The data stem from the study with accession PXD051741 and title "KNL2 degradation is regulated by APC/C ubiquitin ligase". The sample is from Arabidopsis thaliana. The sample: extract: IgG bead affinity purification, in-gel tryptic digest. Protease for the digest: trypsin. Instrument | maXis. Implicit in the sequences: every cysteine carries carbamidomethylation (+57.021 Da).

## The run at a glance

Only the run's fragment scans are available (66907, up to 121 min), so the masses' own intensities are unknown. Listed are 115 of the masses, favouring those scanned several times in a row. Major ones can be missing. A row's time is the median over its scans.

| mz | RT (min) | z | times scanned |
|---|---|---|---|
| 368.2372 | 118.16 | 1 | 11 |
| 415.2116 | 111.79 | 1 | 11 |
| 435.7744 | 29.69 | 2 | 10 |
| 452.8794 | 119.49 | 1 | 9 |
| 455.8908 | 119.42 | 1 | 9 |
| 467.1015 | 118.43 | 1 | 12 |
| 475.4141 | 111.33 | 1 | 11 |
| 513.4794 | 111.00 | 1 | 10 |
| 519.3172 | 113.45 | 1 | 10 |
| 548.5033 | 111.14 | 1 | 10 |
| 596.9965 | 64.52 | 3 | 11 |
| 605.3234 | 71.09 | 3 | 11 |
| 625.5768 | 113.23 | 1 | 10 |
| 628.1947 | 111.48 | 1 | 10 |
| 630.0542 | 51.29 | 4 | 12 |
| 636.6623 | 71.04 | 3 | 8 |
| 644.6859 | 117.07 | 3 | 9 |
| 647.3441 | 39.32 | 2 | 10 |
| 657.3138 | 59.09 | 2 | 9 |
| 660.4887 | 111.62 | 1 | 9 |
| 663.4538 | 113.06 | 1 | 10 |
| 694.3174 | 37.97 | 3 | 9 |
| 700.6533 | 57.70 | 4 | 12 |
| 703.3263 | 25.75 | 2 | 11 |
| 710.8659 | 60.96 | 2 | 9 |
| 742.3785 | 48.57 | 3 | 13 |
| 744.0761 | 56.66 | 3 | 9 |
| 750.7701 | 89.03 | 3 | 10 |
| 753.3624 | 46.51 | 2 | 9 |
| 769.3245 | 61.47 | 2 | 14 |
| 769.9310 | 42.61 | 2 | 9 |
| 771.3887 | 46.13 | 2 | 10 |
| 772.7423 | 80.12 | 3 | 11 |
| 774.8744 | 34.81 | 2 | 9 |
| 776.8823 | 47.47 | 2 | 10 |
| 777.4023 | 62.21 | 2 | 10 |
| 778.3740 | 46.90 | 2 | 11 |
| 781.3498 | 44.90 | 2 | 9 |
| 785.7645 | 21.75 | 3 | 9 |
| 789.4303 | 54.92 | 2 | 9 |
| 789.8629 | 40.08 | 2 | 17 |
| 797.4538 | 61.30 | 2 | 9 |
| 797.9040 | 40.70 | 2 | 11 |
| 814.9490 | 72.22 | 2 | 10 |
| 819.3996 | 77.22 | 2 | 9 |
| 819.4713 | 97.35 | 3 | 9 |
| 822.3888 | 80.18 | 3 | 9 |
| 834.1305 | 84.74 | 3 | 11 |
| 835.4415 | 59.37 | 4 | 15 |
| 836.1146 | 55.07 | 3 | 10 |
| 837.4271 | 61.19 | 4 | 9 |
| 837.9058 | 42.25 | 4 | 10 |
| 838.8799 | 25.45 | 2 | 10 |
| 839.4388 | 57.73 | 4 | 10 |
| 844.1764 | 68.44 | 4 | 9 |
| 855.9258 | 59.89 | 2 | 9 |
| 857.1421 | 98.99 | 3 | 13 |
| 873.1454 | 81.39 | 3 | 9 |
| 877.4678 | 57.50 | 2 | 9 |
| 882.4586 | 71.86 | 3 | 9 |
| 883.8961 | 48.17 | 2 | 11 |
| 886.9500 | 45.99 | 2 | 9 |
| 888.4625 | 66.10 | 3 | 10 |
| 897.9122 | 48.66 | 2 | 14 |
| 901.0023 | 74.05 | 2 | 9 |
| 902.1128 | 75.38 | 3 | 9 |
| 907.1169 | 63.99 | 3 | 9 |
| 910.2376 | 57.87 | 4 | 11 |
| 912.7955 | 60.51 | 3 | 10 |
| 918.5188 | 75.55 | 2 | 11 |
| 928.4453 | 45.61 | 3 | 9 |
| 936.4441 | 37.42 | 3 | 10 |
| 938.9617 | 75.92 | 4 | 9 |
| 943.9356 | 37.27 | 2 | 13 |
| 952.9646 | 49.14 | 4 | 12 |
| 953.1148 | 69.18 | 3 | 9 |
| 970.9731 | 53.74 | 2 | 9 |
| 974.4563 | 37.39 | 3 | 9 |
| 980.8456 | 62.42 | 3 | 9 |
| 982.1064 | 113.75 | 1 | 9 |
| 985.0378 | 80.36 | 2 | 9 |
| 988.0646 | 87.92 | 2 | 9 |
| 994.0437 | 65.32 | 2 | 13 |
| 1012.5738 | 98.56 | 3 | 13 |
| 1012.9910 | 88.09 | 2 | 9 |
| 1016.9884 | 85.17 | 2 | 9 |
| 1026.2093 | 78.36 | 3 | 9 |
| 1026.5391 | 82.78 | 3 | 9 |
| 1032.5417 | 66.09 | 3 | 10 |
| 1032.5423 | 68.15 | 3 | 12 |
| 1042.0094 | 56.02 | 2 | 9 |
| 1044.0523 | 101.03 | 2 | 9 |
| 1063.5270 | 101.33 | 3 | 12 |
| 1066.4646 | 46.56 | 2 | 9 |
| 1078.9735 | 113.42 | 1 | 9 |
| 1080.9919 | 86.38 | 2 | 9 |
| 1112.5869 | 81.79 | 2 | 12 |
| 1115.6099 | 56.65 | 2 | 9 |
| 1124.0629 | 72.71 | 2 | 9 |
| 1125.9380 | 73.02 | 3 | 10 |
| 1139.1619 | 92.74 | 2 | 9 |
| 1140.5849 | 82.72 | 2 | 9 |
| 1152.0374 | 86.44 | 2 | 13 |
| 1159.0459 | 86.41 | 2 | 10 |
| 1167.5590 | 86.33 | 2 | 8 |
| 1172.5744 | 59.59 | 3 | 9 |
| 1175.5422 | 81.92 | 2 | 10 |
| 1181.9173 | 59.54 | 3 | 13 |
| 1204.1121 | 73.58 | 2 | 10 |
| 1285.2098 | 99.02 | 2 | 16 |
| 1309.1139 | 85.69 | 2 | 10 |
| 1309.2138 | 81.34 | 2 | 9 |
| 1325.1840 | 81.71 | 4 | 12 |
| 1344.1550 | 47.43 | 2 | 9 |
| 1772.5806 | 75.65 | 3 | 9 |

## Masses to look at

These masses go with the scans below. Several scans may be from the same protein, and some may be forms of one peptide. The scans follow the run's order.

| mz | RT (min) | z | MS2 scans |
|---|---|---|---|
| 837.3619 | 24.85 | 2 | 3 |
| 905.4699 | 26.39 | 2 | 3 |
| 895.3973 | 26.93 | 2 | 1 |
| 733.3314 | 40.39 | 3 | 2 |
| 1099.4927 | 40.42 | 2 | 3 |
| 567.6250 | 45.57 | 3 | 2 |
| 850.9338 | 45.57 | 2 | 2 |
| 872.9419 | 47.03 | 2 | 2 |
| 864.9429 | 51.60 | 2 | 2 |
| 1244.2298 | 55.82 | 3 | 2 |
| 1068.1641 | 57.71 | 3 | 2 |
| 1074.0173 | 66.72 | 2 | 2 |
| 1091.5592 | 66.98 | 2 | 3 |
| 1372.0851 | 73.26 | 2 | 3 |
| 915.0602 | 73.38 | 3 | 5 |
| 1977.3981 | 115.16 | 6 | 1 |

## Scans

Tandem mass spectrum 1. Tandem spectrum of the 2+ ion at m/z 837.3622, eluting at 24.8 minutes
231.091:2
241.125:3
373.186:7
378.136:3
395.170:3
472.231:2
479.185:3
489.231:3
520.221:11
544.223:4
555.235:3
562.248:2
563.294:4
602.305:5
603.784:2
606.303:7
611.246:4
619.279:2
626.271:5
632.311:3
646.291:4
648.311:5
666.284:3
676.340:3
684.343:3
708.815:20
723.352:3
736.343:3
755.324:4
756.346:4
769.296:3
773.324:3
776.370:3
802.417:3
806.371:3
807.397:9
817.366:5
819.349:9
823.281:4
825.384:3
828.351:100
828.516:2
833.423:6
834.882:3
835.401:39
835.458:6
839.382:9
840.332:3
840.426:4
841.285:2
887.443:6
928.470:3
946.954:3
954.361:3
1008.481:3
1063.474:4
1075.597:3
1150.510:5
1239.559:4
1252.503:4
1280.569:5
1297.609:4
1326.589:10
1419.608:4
Peaks accounted for: {"520.221": "y4", "833.423": "y7 +LSI", "1063.474": "y9 +DD", "1150.510": "y10 +S", "708.815": "y12++ +HE", "773.324": "y13++ +E", "395.170": "b3 +QEH", "611.246": "b5 +ES", "841.285": "b7 +DD", "954.361": "b8 +L", "378.136": "b3-NH3", "823.281": "b7-H2O", "1252.503": "b11-NH3", "626.271": "b11-H2O++", "828.351": "parent-H2O++"}
Sequences that fit:
- QEHESDDLSIDEEK	99%
Protein: U5 small nuclear ribonucleoprotein TSSC4 (AXX17_At5g13420, A0A178UCS1)
Probably mixed in: SSVASSGSTTEAMSVNR (2+, m/z 835.89): y5 606.303, y9 1008.481, y12 1239.559, y13 1326.589

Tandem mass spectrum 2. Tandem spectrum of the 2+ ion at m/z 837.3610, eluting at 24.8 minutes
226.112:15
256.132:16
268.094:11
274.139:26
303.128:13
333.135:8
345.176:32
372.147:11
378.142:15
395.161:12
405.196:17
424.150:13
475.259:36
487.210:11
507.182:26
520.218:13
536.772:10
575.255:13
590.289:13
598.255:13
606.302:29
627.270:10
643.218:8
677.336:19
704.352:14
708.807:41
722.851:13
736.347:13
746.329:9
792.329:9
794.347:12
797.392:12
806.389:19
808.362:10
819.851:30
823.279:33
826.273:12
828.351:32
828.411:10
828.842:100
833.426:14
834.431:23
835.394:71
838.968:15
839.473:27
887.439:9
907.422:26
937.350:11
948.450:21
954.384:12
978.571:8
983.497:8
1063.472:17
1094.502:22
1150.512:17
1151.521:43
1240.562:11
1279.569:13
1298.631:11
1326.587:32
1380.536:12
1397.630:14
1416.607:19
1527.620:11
The same precursor as scan 1 and at about the same time. Shared peaks include that scan's b3, y4, y7, y9, y10 and y12++.
Peaks accounted for: {"405.196": "y3 +EEK", "520.218": "y4 +D", "833.426": "y7 +LSI", "948.450": "y8 +D", "1063.472": "y9 +D", "1150.512": "y10 +S", "1279.569": "y11 +E", "1416.607": "y12 +H", "708.807": "y12++", "395.161": "b3 +QEH", "954.384": "b8", "1527.620": "b13", "378.142": "b3-NH3", "507.182": "b4-NH3", "823.279": "b7-H2O", "937.350": "b8-NH3", "1380.536": "b12-H2O", "828.351": "parent-H2O++", "828.842": "parent-NH3++"}
Sequences that fit:
- QEHESDDLSIDEEK	99%
Protein: U5 small nuclear ribonucleoprotein TSSC4 (AXX17_At5g13420, A0A178UCS1)
Probably mixed in: SSVASSGSTTEAMSVNR (2+, m/z 835.89): b3 274.139, b4 345.176, y4 475.259, y5 606.302, y6 677.336, y8 907.422, y13 1326.587, y14 1397.630

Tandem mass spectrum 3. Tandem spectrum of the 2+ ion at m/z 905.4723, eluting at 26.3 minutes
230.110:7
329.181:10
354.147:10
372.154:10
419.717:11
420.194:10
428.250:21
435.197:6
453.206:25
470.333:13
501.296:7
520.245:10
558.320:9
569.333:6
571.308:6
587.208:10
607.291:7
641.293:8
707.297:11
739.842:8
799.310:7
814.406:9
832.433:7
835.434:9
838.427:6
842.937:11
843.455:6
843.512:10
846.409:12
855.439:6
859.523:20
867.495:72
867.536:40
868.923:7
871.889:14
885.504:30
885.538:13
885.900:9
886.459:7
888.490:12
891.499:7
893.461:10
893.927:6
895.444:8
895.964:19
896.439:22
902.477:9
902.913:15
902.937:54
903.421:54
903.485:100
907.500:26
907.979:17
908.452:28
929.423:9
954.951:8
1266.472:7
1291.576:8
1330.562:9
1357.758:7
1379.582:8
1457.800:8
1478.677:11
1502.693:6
Peaks accounted for: {"470.333": "y4", "1357.758": "y13", "354.147": "b3 +ESH", "453.206": "b4 +V", "799.310": "b8", "832.433": "b16++", "435.197": "b4-H2O"}
Sequences that fit:
- ESHVGSSDENGLKPILK	90%
Protein: U5 small nuclear ribonucleoprotein TSSC4 (AXX17_At5g13420, A0A178UCS1)

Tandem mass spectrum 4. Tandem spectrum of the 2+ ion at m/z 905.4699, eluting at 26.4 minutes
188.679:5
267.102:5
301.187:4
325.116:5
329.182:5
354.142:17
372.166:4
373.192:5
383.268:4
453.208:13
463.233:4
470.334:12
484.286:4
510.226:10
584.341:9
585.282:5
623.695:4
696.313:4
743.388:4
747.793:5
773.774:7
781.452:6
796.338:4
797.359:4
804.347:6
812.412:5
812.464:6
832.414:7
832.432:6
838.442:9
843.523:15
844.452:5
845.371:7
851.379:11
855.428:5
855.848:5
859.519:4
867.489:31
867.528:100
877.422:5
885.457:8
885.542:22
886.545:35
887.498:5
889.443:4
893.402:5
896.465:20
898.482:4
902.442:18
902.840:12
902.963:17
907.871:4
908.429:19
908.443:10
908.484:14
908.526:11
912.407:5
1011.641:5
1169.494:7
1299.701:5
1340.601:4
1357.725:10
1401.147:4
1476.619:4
Same precursor as scan 3 and at about the same time. The peaks in common include that scan's b3, b4, b16++ and y4.
Peaks accounted for: {"470.334": "y4", "1357.725": "y13", "354.142": "b3 +ESH", "453.208": "b4 +V", "510.226": "b5 +G", "1340.601": "b13", "832.414": "b16++ +PIL", "832.432": "y16-NH3++", "896.465": "parent-H2O++"}
Sequences that fit:
- ESHVGSSDENGLKPILK	90%
Protein: U5 small nuclear ribonucleoprotein TSSC4 (AXX17_At5g13420, A0A178UCS1)

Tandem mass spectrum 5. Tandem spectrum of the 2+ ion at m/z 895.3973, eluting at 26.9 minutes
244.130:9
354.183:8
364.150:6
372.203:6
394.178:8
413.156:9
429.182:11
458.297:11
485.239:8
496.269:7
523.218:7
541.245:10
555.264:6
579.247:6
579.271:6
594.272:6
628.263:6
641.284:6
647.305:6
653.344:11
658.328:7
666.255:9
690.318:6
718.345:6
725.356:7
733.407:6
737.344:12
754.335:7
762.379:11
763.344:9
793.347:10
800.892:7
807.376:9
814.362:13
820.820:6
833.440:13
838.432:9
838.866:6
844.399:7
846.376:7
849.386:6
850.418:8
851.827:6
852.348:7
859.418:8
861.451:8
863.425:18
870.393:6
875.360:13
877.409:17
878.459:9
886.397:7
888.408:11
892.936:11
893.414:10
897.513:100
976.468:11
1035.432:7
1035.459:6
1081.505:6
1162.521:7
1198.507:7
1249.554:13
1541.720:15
Peaks accounted for: {"762.379": "y6", "877.409": "y7 +D", "976.468": "y8 +V", "1162.521": "y10 +GE", "1249.554": "y11 +S", "763.344": "y13++ +FE", "628.263": "b5", "754.335": "y13-H2O++", "394.178": "b3-H2O", "523.218": "b4-H2O", "886.397": "parent-H2O++"}
Sequences that fit:
- YTFESGEVDEESNRK	90%
Protein: U5 small nuclear ribonucleoprotein TSSC4 (AXX17_At5g13420, A0A178UCS1)

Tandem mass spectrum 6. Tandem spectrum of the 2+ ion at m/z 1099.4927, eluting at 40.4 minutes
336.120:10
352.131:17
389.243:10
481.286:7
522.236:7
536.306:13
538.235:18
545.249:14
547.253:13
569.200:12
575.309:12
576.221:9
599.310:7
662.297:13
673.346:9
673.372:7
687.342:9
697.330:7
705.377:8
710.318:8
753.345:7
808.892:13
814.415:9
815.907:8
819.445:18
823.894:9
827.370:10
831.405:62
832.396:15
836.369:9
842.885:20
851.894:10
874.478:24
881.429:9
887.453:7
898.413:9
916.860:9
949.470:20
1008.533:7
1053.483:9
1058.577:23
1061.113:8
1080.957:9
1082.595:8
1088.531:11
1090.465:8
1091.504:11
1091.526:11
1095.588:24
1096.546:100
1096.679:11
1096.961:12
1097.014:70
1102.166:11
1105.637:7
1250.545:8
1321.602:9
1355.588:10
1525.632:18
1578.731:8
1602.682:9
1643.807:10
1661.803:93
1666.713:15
Peaks accounted for: {"389.243": "y3 +EIK", "575.309": "y4 +W", "1525.632": "y12", "827.370": "y13++ +K", "545.249": "b5", "673.346": "b6 +K", "1250.545": "b11", "687.342": "y5-NH3", "1090.465": "parent-H2O++"}
Sequences that fit:
- SSELQKPSDYDDEEWEIK	90%
Protein: U5 small nuclear ribonucleoprotein TSSC4 (AXX17_At5g13420, A0A178UCS1)

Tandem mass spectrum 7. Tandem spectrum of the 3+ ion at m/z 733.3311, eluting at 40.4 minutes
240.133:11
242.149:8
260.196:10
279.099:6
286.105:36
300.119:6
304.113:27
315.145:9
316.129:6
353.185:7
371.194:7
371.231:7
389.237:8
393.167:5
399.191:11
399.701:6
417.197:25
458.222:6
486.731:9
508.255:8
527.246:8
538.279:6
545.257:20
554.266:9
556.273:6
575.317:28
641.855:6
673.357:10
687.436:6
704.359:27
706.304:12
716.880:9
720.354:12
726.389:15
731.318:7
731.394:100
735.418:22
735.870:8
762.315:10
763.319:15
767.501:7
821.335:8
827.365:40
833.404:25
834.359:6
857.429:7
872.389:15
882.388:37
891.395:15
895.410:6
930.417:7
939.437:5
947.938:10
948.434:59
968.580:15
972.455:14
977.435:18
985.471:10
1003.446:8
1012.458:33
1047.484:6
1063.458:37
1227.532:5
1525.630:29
The same neutral mass as scan 6, in a different charge state and at about the same time. Shared peaks include that scan's b5, b6, y3, y4, y12 and y13++.
Peaks accounted for: {"260.196": "y2 +IK", "389.237": "y3 +E", "575.317": "y4 +W", "704.359": "y5 +E", "833.404": "y6 +E", "948.434": "y7 +D", "1063.458": "y8 +D", "1525.630": "y12", "763.319": "y12++", "827.365": "y13++ +K", "891.395": "y14++ +Q", "947.938": "y15++ +L", "1012.458": "y16++ +E", "304.113": "b3 +SSE", "417.197": "b4 +L", "545.257": "b5 +Q", "673.357": "b6 +K", "857.429": "b8 +PS", "972.455": "b9 +D", "486.731": "b9++", "371.231": "y3-H2O", "930.417": "y7-H2O", "882.388": "y14-H2O++", "1003.446": "y16-H2O++", "286.105": "b3-H2O", "399.191": "b4-H2O", "527.246": "b5-H2O", "242.149": "internal LQ", "279.099": "internal DY", "300.119": "internal PSD", "316.129": "internal EW", "371.194": "internal ELQ", "458.222": "internal SELQ"}
Sequences that fit:
- SSELQKPSDYDDEEWEIK	99%
Protein: U5 small nuclear ribonucleoprotein TSSC4 (AXX17_At5g13420, A0A178UCS1)

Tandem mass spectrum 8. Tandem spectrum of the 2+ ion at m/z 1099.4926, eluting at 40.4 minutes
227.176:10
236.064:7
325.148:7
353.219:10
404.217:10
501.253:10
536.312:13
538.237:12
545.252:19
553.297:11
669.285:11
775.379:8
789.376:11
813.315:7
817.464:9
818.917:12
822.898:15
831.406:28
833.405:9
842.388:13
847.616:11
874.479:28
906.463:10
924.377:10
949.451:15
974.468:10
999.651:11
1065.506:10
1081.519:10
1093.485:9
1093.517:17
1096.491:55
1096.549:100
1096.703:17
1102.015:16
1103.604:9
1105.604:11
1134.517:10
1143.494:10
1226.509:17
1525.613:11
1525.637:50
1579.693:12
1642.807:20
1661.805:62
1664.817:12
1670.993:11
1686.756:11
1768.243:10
The same neutral mass as scan 7, at another charge and at about the same time. The peaks in common include that scan's b5, y6 and y12.
Peaks accounted for: {"833.405": "y6", "1226.509": "y9 +YDD", "1525.637": "y12 +PSD", "545.252": "b5"}
Sequences that fit:
- SSELQKPSDYDDEEWEIK	60%
Protein: U5 small nuclear ribonucleoprotein TSSC4 (AXX17_At5g13420, A0A178UCS1), if the peptide is right

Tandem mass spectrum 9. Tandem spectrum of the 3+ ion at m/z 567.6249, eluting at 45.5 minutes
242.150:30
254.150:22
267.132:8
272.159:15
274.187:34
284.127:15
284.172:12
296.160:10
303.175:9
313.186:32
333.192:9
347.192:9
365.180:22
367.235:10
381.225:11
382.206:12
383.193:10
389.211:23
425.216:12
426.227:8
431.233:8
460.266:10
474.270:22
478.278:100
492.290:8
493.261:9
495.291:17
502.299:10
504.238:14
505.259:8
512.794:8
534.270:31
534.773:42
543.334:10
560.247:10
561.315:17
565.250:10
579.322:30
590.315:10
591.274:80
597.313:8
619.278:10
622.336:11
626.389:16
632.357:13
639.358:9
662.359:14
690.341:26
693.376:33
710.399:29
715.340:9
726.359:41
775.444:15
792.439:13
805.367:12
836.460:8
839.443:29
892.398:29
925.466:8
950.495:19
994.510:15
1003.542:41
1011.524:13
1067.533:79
Peaks accounted for: {"274.187": "y2 +VR", "389.211": "y3 +D", "504.238": "y4 +D", "591.274": "y5 +S", "690.341": "y6 +V", "805.367": "y7 +D", "892.398": "y8 +S", "242.150": "b2 +QL", "492.290": "b4 +LH", "639.358": "b5 +F", "710.399": "b6 +A", "1011.524": "b9 +VSD", "622.336": "b5-NH3", "693.376": "b6-NH3", "347.192": "b6-NH3++", "792.439": "b7-NH3", "994.510": "b9-NH3", "590.315": "b11-H2O++"}
Sequences that fit:
- QLLHFAVSDVSDDVR	99%
Protein: 26S proteasome non-ATPase regulatory subunit 1 homolog A (RPN2A, O48844) (or a close relative)

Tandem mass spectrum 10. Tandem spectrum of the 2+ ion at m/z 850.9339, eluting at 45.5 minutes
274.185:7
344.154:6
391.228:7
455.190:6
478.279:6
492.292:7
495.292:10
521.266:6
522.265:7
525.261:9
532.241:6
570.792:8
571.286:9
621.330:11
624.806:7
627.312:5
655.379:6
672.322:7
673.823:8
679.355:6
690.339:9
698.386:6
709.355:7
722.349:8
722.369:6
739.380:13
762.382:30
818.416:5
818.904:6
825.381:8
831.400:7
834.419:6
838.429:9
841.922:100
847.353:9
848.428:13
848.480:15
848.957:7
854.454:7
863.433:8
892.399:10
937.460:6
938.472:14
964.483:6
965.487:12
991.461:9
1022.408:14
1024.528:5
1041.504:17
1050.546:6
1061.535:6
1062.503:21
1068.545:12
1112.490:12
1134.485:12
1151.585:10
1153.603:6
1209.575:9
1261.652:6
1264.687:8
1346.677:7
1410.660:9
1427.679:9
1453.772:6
The same neutral mass as scan 9, in a different charge state and at about the same time. Recurring here: scan 9's b4, y2, y6 and y8.
Peaks accounted for: {"274.185": "y2 +VR", "690.339": "y6", "892.399": "y8 +SD", "991.461": "y9 +V", "1062.503": "y10 +A", "1209.575": "y11 +F", "673.823": "y12++ +H", "492.292": "b4", "1427.679": "b13", "672.322": "y6-H2O", "1410.660": "b13-NH3", "841.922": "parent-H2O++"}
Sequences that fit:
- QLLHFAVSDVSDDVR	99%
Protein: 26S proteasome non-ATPase regulatory subunit 1 homolog A (RPN2A, O48844) (or a close relative)

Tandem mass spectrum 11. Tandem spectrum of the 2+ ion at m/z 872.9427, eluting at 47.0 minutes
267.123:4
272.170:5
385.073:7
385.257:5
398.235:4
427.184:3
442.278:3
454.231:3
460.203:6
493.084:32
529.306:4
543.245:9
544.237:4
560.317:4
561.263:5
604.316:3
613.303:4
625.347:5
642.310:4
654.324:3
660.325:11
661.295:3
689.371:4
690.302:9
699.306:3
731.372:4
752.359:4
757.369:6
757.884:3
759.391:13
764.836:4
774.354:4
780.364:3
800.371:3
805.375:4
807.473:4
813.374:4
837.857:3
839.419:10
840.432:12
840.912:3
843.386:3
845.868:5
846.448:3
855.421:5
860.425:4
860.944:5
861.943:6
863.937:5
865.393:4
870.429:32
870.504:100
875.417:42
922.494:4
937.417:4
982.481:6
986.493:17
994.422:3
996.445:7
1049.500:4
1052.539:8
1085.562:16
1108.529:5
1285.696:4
Peaks accounted for: {"272.170": "y2 +PR", "385.257": "y3 +L", "986.493": "y8", "1085.562": "y9 +V", "1285.696": "y11 +SL", "460.203": "b4", "660.325": "b6 +SL", "759.391": "b7 +V", "807.473": "y7-CH4SO", "922.494": "y8-CH4SO", "642.310": "b6-H2O", "863.937": "parent-H2O++"}
Sequences that fit:
- SKDESLVDPLM[Oxidation]ELPR	90%
Protein: U5 small nuclear ribonucleoprotein TSSC4 (AXX17_At5g13420, A0A178UCS1)

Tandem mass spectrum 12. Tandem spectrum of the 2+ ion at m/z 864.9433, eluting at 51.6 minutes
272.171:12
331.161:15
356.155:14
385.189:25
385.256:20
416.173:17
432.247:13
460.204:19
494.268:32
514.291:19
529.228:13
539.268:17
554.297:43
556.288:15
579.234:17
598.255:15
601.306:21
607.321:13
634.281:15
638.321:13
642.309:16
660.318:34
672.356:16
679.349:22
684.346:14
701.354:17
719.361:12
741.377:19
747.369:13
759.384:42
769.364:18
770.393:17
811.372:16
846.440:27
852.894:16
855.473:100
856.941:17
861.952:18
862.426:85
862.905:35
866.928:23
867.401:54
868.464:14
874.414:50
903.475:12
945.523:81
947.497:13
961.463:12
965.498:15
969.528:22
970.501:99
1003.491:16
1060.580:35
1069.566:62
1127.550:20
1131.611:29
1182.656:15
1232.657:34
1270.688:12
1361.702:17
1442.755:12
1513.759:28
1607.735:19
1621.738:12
Against scan 11, this peptide measures about 16.00 Da lighter. Recurring here: scan 11's b4, b6, b7, y2 and y3. Moved by the same mass: scan 11's y8 to 970.501, y9 to 1069.566.
Peaks accounted for: {"272.171": "y2 +PR", "385.256": "y3 +L", "514.291": "y4 +E", "855.473": "y7 +PLM", "970.501": "y8 +D", "1069.566": "y9 +V", "1182.656": "y10 +L", "1513.759": "y13 +DES", "331.161": "b3 +SKD", "460.204": "b4 +E", "660.318": "b6 +SL", "759.384": "b7 +V", "874.414": "b8 +D", "529.228": "b5-H2O", "642.309": "b6-H2O", "741.377": "b7-H2O", "769.364": "b14-NH3++"}
Sequences that fit:
- SKDESLVDPLMELPR	99%
Protein: U5 small nuclear ribonucleoprotein TSSC4 (AXX17_At5g13420, A0A178UCS1)

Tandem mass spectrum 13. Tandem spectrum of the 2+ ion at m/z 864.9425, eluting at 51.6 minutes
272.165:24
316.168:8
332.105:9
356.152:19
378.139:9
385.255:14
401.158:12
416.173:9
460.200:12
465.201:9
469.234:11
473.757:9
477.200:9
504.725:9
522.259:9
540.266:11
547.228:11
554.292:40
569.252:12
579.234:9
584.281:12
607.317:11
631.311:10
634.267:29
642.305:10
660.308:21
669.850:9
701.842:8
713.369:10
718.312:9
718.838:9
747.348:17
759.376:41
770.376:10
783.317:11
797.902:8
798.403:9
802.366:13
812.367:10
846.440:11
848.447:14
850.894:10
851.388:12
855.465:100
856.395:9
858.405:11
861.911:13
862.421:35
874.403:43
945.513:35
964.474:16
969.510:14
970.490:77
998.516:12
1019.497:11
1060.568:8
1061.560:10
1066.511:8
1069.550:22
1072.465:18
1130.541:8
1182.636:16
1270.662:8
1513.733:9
Same precursor as scan 12 and at about the same time. Recurring here: scan 12's b8, y2, y3, y7, y8, y9, y10 and y13.
Peaks accounted for: {"272.165": "y2 +PR", "385.255": "y3 +L", "855.465": "y7", "970.490": "y8 +D", "1069.550": "y9 +V", "1182.636": "y10 +L", "1513.733": "y13 +DES", "460.200": "b4", "547.228": "b5 +S", "660.308": "b6 +L", "759.376": "b7 +V", "874.403": "b8 +D", "642.305": "b6-H2O", "856.395": "b8-H2O", "332.105": "internal DES"}
Sequences that fit:
- SKDESLVDPLMELPR	99%
Protein: U5 small nuclear ribonucleoprotein TSSC4 (AXX17_At5g13420, A0A178UCS1)

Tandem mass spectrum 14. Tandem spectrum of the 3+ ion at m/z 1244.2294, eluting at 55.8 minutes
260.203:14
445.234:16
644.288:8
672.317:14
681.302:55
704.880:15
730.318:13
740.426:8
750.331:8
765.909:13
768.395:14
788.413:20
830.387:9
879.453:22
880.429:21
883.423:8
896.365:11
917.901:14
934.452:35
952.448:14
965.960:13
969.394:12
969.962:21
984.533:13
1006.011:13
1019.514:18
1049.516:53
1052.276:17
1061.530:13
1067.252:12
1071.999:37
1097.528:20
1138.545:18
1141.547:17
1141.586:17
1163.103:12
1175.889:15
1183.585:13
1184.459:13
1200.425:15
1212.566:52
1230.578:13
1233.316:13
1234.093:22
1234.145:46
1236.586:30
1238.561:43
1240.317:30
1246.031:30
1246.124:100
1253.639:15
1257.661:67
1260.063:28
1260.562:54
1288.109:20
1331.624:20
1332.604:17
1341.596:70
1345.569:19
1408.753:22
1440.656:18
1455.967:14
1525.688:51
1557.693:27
Peaks accounted for: {"681.302": "y5", "952.448": "y8 +TGI", "1049.516": "y9 +P", "1212.566": "y10 +Y", "1097.528": "y19++", "1557.693": "y28++", "445.234": "b4", "1260.063": "b24++", "1341.596": "b25++ +Y", "1440.656": "b27++ +PT", "1525.688": "b29++ +GI", "934.452": "y8-H2O", "1345.569": "b13-H2O", "1332.604": "b25-H2O++", "1238.561": "parent-NH3+++", "1260.562": "b24++ isotope"}
Sequences that fit:
- TLTEGDNDSVMEASSPNEDKVEAVYPTGIPDYMR	60%
Protein: U5 small nuclear ribonucleoprotein TSSC4 (AXX17_At5g13420, A0A178UCS1), if the peptide is right

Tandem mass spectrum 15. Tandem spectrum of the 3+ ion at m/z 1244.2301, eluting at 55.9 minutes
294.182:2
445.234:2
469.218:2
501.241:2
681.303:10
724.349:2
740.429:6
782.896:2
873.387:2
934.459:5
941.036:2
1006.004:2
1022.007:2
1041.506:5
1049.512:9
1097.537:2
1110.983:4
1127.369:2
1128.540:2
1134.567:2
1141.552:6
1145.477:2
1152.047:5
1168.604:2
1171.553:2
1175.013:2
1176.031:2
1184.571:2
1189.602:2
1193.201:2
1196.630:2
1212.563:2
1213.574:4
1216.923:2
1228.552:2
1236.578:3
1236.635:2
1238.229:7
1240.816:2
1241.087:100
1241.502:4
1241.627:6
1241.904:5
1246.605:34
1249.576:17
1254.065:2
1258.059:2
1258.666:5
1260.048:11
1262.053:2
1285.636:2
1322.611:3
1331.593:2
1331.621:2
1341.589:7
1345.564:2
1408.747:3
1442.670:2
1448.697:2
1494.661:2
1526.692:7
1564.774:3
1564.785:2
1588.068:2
Peaks accounted for: {"469.218": "y3 +YMR", "681.303": "y5 +PD", "1049.512": "y9", "1212.563": "y10 +Y", "1097.537": "y19++", "1184.571": "y21++ +SS", "445.234": "b4", "1175.013": "b22++", "1260.048": "b24++ +AV", "1341.589": "b25++ +Y", "934.459": "y8-H2O", "1176.031": "y21-NH3++", "1145.477": "b11-H2O", "1345.564": "b13-H2O", "1238.229": "parent-H2O+++"}
Sequences that fit:
- TLTEGDNDSVMEASSPNEDKVEAVYPTGIPDYMR	60%
Protein: U5 small nuclear ribonucleoprotein TSSC4 (AXX17_At5g13420, A0A178UCS1), if the peptide is right

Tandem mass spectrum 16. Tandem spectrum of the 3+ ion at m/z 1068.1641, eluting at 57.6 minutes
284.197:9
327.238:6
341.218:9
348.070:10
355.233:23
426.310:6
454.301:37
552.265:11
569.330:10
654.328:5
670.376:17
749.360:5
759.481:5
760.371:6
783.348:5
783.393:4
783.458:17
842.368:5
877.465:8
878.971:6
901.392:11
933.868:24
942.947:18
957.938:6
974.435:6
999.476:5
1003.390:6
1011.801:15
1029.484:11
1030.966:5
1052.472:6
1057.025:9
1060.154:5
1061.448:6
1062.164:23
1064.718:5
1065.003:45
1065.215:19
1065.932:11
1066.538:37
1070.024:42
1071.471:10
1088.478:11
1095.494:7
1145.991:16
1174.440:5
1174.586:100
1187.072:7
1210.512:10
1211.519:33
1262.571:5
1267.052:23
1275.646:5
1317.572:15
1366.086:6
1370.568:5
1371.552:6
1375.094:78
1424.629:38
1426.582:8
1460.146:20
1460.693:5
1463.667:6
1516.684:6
Peaks accounted for: {"901.392": "y16++", "957.938": "y17++ +I", "1088.478": "y19++ +CT", "1145.991": "y20++ +D", "1210.512": "y21++ +E", "1267.052": "y22++ +I", "1317.572": "y23++ +T", "1375.094": "y24++ +D", "1424.629": "y25++ +V", "1460.146": "y26++ +A", "1516.684": "y27++ +I", "284.197": "b3 +VAI", "355.233": "b4 +A", "454.301": "b5 +V", "569.330": "b6 +D", "670.376": "b7 +T", "783.458": "b8 +I", "1366.086": "y24-H2O++", "327.238": "a4", "426.310": "a5", "1062.164": "parent-H2O+++"}
Sequences that fit:
- VAIAVDTIEDCTISAMEEDEPETAQHVTK	90%
Protein: U5 small nuclear ribonucleoprotein TSSC4 (AXX17_At5g13420, A0A178UCS1)

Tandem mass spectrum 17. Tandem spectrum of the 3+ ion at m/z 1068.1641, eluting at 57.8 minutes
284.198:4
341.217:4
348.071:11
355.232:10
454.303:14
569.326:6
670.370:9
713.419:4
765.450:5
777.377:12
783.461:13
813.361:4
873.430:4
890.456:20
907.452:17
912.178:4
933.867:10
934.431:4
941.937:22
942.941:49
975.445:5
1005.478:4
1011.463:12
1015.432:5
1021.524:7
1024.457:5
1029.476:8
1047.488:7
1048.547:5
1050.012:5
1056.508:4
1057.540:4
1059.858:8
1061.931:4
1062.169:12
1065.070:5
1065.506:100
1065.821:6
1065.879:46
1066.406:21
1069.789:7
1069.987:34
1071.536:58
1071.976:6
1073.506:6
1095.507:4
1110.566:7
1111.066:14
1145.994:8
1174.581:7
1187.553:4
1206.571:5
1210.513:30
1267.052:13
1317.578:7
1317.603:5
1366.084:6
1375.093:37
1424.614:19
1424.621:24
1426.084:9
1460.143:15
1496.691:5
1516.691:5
The same precursor as scan 16 and at about the same time. The peaks in common include scan 16's y20++, y21++, y22++, y23++, y24++, y25++, y26++ and y27++.
Peaks accounted for: {"1145.994": "y20++", "1210.513": "y21++ +E", "1267.052": "y22++ +I", "1317.578": "y23++ +T", "1375.093": "y24++ +D", "1424.621": "y25++ +V", "1460.143": "y26++ +A", "1516.691": "y27++ +I", "1011.463": "y27+++", "284.198": "b3 +VAI", "355.232": "b4 +A", "454.303": "b5 +V", "569.326": "b6 +D", "670.370": "b7 +T", "783.461": "b8 +I", "1187.553": "b11 +EDC", "813.361": "y14-H2O++", "1366.084": "y24-H2O++", "765.450": "b8-H2O", "1062.169": "parent-H2O+++"}
Sequences that fit:
- VAIAVDTIEDCTISAMEEDEPETAQHVTK	90%
Protein: U5 small nuclear ribonucleoprotein TSSC4 (AXX17_At5g13420, A0A178UCS1)

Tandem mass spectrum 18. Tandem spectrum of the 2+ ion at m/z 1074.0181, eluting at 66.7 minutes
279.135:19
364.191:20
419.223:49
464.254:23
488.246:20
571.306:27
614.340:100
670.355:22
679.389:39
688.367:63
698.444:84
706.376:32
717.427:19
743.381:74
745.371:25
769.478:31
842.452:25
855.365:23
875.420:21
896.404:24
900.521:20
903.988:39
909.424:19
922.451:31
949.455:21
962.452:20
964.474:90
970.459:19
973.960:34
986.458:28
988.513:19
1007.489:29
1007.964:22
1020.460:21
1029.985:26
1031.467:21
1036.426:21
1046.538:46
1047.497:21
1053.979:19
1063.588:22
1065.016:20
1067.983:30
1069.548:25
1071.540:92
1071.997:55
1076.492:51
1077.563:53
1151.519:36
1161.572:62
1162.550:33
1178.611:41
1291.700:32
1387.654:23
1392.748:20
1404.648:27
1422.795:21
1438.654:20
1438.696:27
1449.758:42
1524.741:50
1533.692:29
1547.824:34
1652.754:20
Peaks accounted for: {"614.340": "y5", "743.381": "y6 +E", "842.452": "y7 +V", "1046.538": "y9 +GF", "1161.572": "y10 +D", "1524.741": "y13 +SYI", "973.960": "y16++ +YMQ", "364.191": "b3 +TVY", "986.458": "b8", "1404.648": "b12", "1533.692": "b13 +E", "855.365": "b7-H2O", "1065.016": "parent-H2O++"}
Sequences that fit:
- TVYMQSYIDGFVEPVGWR	90%
Protein: Probable pectinesterase/pectinesterase inhibitor 7 (PME7, Q9SRX4)

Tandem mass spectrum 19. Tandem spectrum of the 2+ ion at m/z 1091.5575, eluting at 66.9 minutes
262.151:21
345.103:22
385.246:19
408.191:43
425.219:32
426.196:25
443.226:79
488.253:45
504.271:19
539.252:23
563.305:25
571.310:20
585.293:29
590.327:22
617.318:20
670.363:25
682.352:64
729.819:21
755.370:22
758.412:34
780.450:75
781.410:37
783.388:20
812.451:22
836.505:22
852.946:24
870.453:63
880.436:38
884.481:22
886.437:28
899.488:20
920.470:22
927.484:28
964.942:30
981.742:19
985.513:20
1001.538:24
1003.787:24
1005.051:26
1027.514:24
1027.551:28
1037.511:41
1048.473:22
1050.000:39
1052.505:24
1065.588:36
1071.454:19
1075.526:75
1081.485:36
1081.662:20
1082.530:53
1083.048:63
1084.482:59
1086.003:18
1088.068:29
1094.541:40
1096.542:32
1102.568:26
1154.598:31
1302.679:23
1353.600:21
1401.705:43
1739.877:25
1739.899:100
Peaks accounted for: {"783.388": "y7", "880.436": "y8 +P", "1027.514": "y9 +F", "1401.705": "y12 +FVQ", "1739.899": "y16", "870.453": "y16++", "443.226": "b5", "682.352": "b8 +PAA", "781.410": "b9 +V", "1027.551": "b11 +FV", "1302.679": "b13 +QF", "425.219": "b5-H2O", "426.196": "b5-NH3", "1083.048": "parent-NH3++"}
Sequences that fit:
- GGNLTPAAVFVQFPSLSAYDK	90%
Protein: RRM domain-containing protein (At5g02740, A0A178UQM0)

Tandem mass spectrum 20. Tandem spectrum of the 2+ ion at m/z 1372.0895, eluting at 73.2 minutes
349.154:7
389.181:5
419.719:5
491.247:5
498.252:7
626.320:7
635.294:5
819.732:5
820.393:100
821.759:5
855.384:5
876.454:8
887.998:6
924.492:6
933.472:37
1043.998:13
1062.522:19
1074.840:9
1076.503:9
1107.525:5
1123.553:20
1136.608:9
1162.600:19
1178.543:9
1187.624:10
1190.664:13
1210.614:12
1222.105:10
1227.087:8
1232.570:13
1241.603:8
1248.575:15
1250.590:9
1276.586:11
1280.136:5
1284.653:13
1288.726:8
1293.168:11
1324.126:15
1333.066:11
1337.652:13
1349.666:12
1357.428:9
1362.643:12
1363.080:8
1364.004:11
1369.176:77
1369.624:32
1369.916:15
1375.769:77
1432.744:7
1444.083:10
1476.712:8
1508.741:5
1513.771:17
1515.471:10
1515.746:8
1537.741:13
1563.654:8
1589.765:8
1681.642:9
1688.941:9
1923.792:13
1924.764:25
Peaks accounted for: {"820.393": "y7", "933.472": "y8 +L", "1062.522": "y9 +E", "1476.712": "y12 +EWV", "1681.642": "b14", "1923.792": "b16 +EL", "1363.080": "parent-H2O++"}
Sequences that fit:
- DVNDDYETEADEWVELPASFNER	60%
Protein: U5 small nuclear ribonucleoprotein TSSC4 (AXX17_At5g13420, A0A178UCS1), if the peptide is right

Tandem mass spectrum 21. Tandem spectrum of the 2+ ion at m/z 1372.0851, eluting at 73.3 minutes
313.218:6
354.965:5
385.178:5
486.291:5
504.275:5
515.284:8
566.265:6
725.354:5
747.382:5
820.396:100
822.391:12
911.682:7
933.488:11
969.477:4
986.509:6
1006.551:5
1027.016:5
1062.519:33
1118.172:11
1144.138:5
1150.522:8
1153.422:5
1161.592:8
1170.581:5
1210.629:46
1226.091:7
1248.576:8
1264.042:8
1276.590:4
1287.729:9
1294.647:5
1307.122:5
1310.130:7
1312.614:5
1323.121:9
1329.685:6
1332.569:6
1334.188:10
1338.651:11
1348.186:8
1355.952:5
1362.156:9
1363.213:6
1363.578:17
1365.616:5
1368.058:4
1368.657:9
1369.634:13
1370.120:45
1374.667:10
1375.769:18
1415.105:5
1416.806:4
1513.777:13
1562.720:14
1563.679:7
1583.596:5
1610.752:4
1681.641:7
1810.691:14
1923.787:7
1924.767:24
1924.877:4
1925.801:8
Peaks accounted for: {"820.396": "y7", "933.488": "y8 +L", "1062.519": "y9 +E", "1161.592": "y10 +V", "1150.522": "y19++", "1681.641": "b14", "1810.691": "b15 +E", "1923.787": "b16 +L", "1329.685": "y11-H2O", "1363.578": "parent-NH3++"}
Sequences that fit:
- DVNDDYETEADEWVELPASFNER	60%
Protein: U5 small nuclear ribonucleoprotein TSSC4 (AXX17_At5g13420, A0A178UCS1), if the peptide is right

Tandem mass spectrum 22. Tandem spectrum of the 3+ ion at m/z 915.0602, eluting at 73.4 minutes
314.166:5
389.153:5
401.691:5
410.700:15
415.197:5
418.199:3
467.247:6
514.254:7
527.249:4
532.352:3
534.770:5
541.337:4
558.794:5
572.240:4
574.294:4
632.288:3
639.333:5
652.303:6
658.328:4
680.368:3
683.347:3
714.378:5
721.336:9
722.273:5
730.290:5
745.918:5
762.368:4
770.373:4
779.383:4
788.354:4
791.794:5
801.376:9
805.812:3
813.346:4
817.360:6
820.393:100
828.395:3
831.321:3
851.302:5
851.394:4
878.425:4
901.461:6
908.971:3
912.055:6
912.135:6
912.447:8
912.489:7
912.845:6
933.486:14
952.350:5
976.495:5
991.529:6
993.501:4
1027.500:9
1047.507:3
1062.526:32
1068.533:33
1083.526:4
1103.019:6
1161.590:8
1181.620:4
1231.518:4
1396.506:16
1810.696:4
Peaks accounted for: {"418.199": "y3 +NER", "652.303": "y5 +SF", "820.393": "y7 +PA", "410.700": "y7++", "933.486": "y8 +L", "467.247": "y8++", "1062.526": "y9 +E", "1161.590": "y10 +V", "722.273": "b6", "851.302": "b7 +E", "952.350": "b8 +T", "1396.506": "b12", "1810.696": "b15 +WVE", "401.691": "y7-H2O++", "415.197": "internal EWV"}
Sequences that fit:
- DVNDDYETEADEWVELPASFNER	90%
Protein: U5 small nuclear ribonucleoprotein TSSC4 (AXX17_At5g13420, A0A178UCS1)

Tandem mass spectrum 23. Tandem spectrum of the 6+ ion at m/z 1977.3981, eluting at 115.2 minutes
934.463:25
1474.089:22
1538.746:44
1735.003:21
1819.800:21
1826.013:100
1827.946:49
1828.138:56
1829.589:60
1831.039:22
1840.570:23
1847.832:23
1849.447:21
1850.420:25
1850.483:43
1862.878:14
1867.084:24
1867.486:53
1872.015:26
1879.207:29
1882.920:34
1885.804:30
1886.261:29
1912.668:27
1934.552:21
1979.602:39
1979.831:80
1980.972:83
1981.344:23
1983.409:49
Peaks accounted for: none
Sequences that fit: none found

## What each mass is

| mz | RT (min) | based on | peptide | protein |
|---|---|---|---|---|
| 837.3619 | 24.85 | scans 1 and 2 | QEHESDDLSIDEEK | U5 small nuclear ribonucleoprotein TSSC4 (A0A178UCS1) |
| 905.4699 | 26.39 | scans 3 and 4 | ESHVGSSDENGLKPILK | U5 small nuclear ribonucleoprotein TSSC4 (A0A178UCS1) |
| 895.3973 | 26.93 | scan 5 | YTFESGEVDEESNRK | U5 small nuclear ribonucleoprotein TSSC4 (A0A178UCS1) |
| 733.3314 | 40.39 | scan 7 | SSELQKPSDYDDEEWEIK | U5 small nuclear ribonucleoprotein TSSC4 (A0A178UCS1) |
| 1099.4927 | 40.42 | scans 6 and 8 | SSELQKPSDYDDEEWEIK | U5 small nuclear ribonucleoprotein TSSC4 (A0A178UCS1) |
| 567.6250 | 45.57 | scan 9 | QLLHFAVSDVSDDVR | RPN2A (or a close relative) |
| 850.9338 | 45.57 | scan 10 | QLLHFAVSDVSDDVR | RPN2A (or a close relative) |
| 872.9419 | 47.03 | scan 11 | SKDESLVDPLM[Oxidation]ELPR | U5 small nuclear ribonucleoprotein TSSC4 (A0A178UCS1) |
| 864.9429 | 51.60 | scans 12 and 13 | SKDESLVDPLMELPR | U5 small nuclear ribonucleoprotein TSSC4 (A0A178UCS1) |
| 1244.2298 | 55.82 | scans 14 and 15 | TLTEGDNDSVMEASSPNEDKVEAVYPTGIPDYMR (uncertain) | U5 small nuclear ribonucleoprotein TSSC4 (A0A178UCS1), if the peptide is right |
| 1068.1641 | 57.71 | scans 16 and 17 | VAIAVDTIEDCTISAMEEDEPETAQHVTK | U5 small nuclear ribonucleoprotein TSSC4 (A0A178UCS1) |
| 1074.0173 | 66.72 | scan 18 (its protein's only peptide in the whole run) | TVYMQSYIDGFVEPVGWR | PME7 (rests on one peptide) |
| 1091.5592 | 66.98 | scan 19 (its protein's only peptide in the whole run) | GGNLTPAAVFVQFPSLSAYDK | RRM domain-containing protein (A0A178UQM0) (rests on one peptide) |
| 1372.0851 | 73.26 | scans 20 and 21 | DVNDDYETEADEWVELPASFNER (uncertain) | U5 small nuclear ribonucleoprotein TSSC4 (A0A178UCS1), if the peptide is right |
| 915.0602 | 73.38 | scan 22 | DVNDDYETEADEWVELPASFNER | U5 small nuclear ribonucleoprotein TSSC4 (A0A178UCS1) |
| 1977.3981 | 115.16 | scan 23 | unknown | - |

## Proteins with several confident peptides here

- Scans 1, 2, 3, 4, 5, 6, 7, 11, 12, 13, 16, 17 and 22: 7 peptides of U5 small nuclear ribonucleoprotein TSSC4 (AXX17_At5g13420, A0A178UCS1). These scans cover residues 61-74, 77-94, 127-149, 210-226, 292-306, 317-331 and 359-387 of its 404 residues. Scans 8, 14, 15, 20 and 21 may belong here too.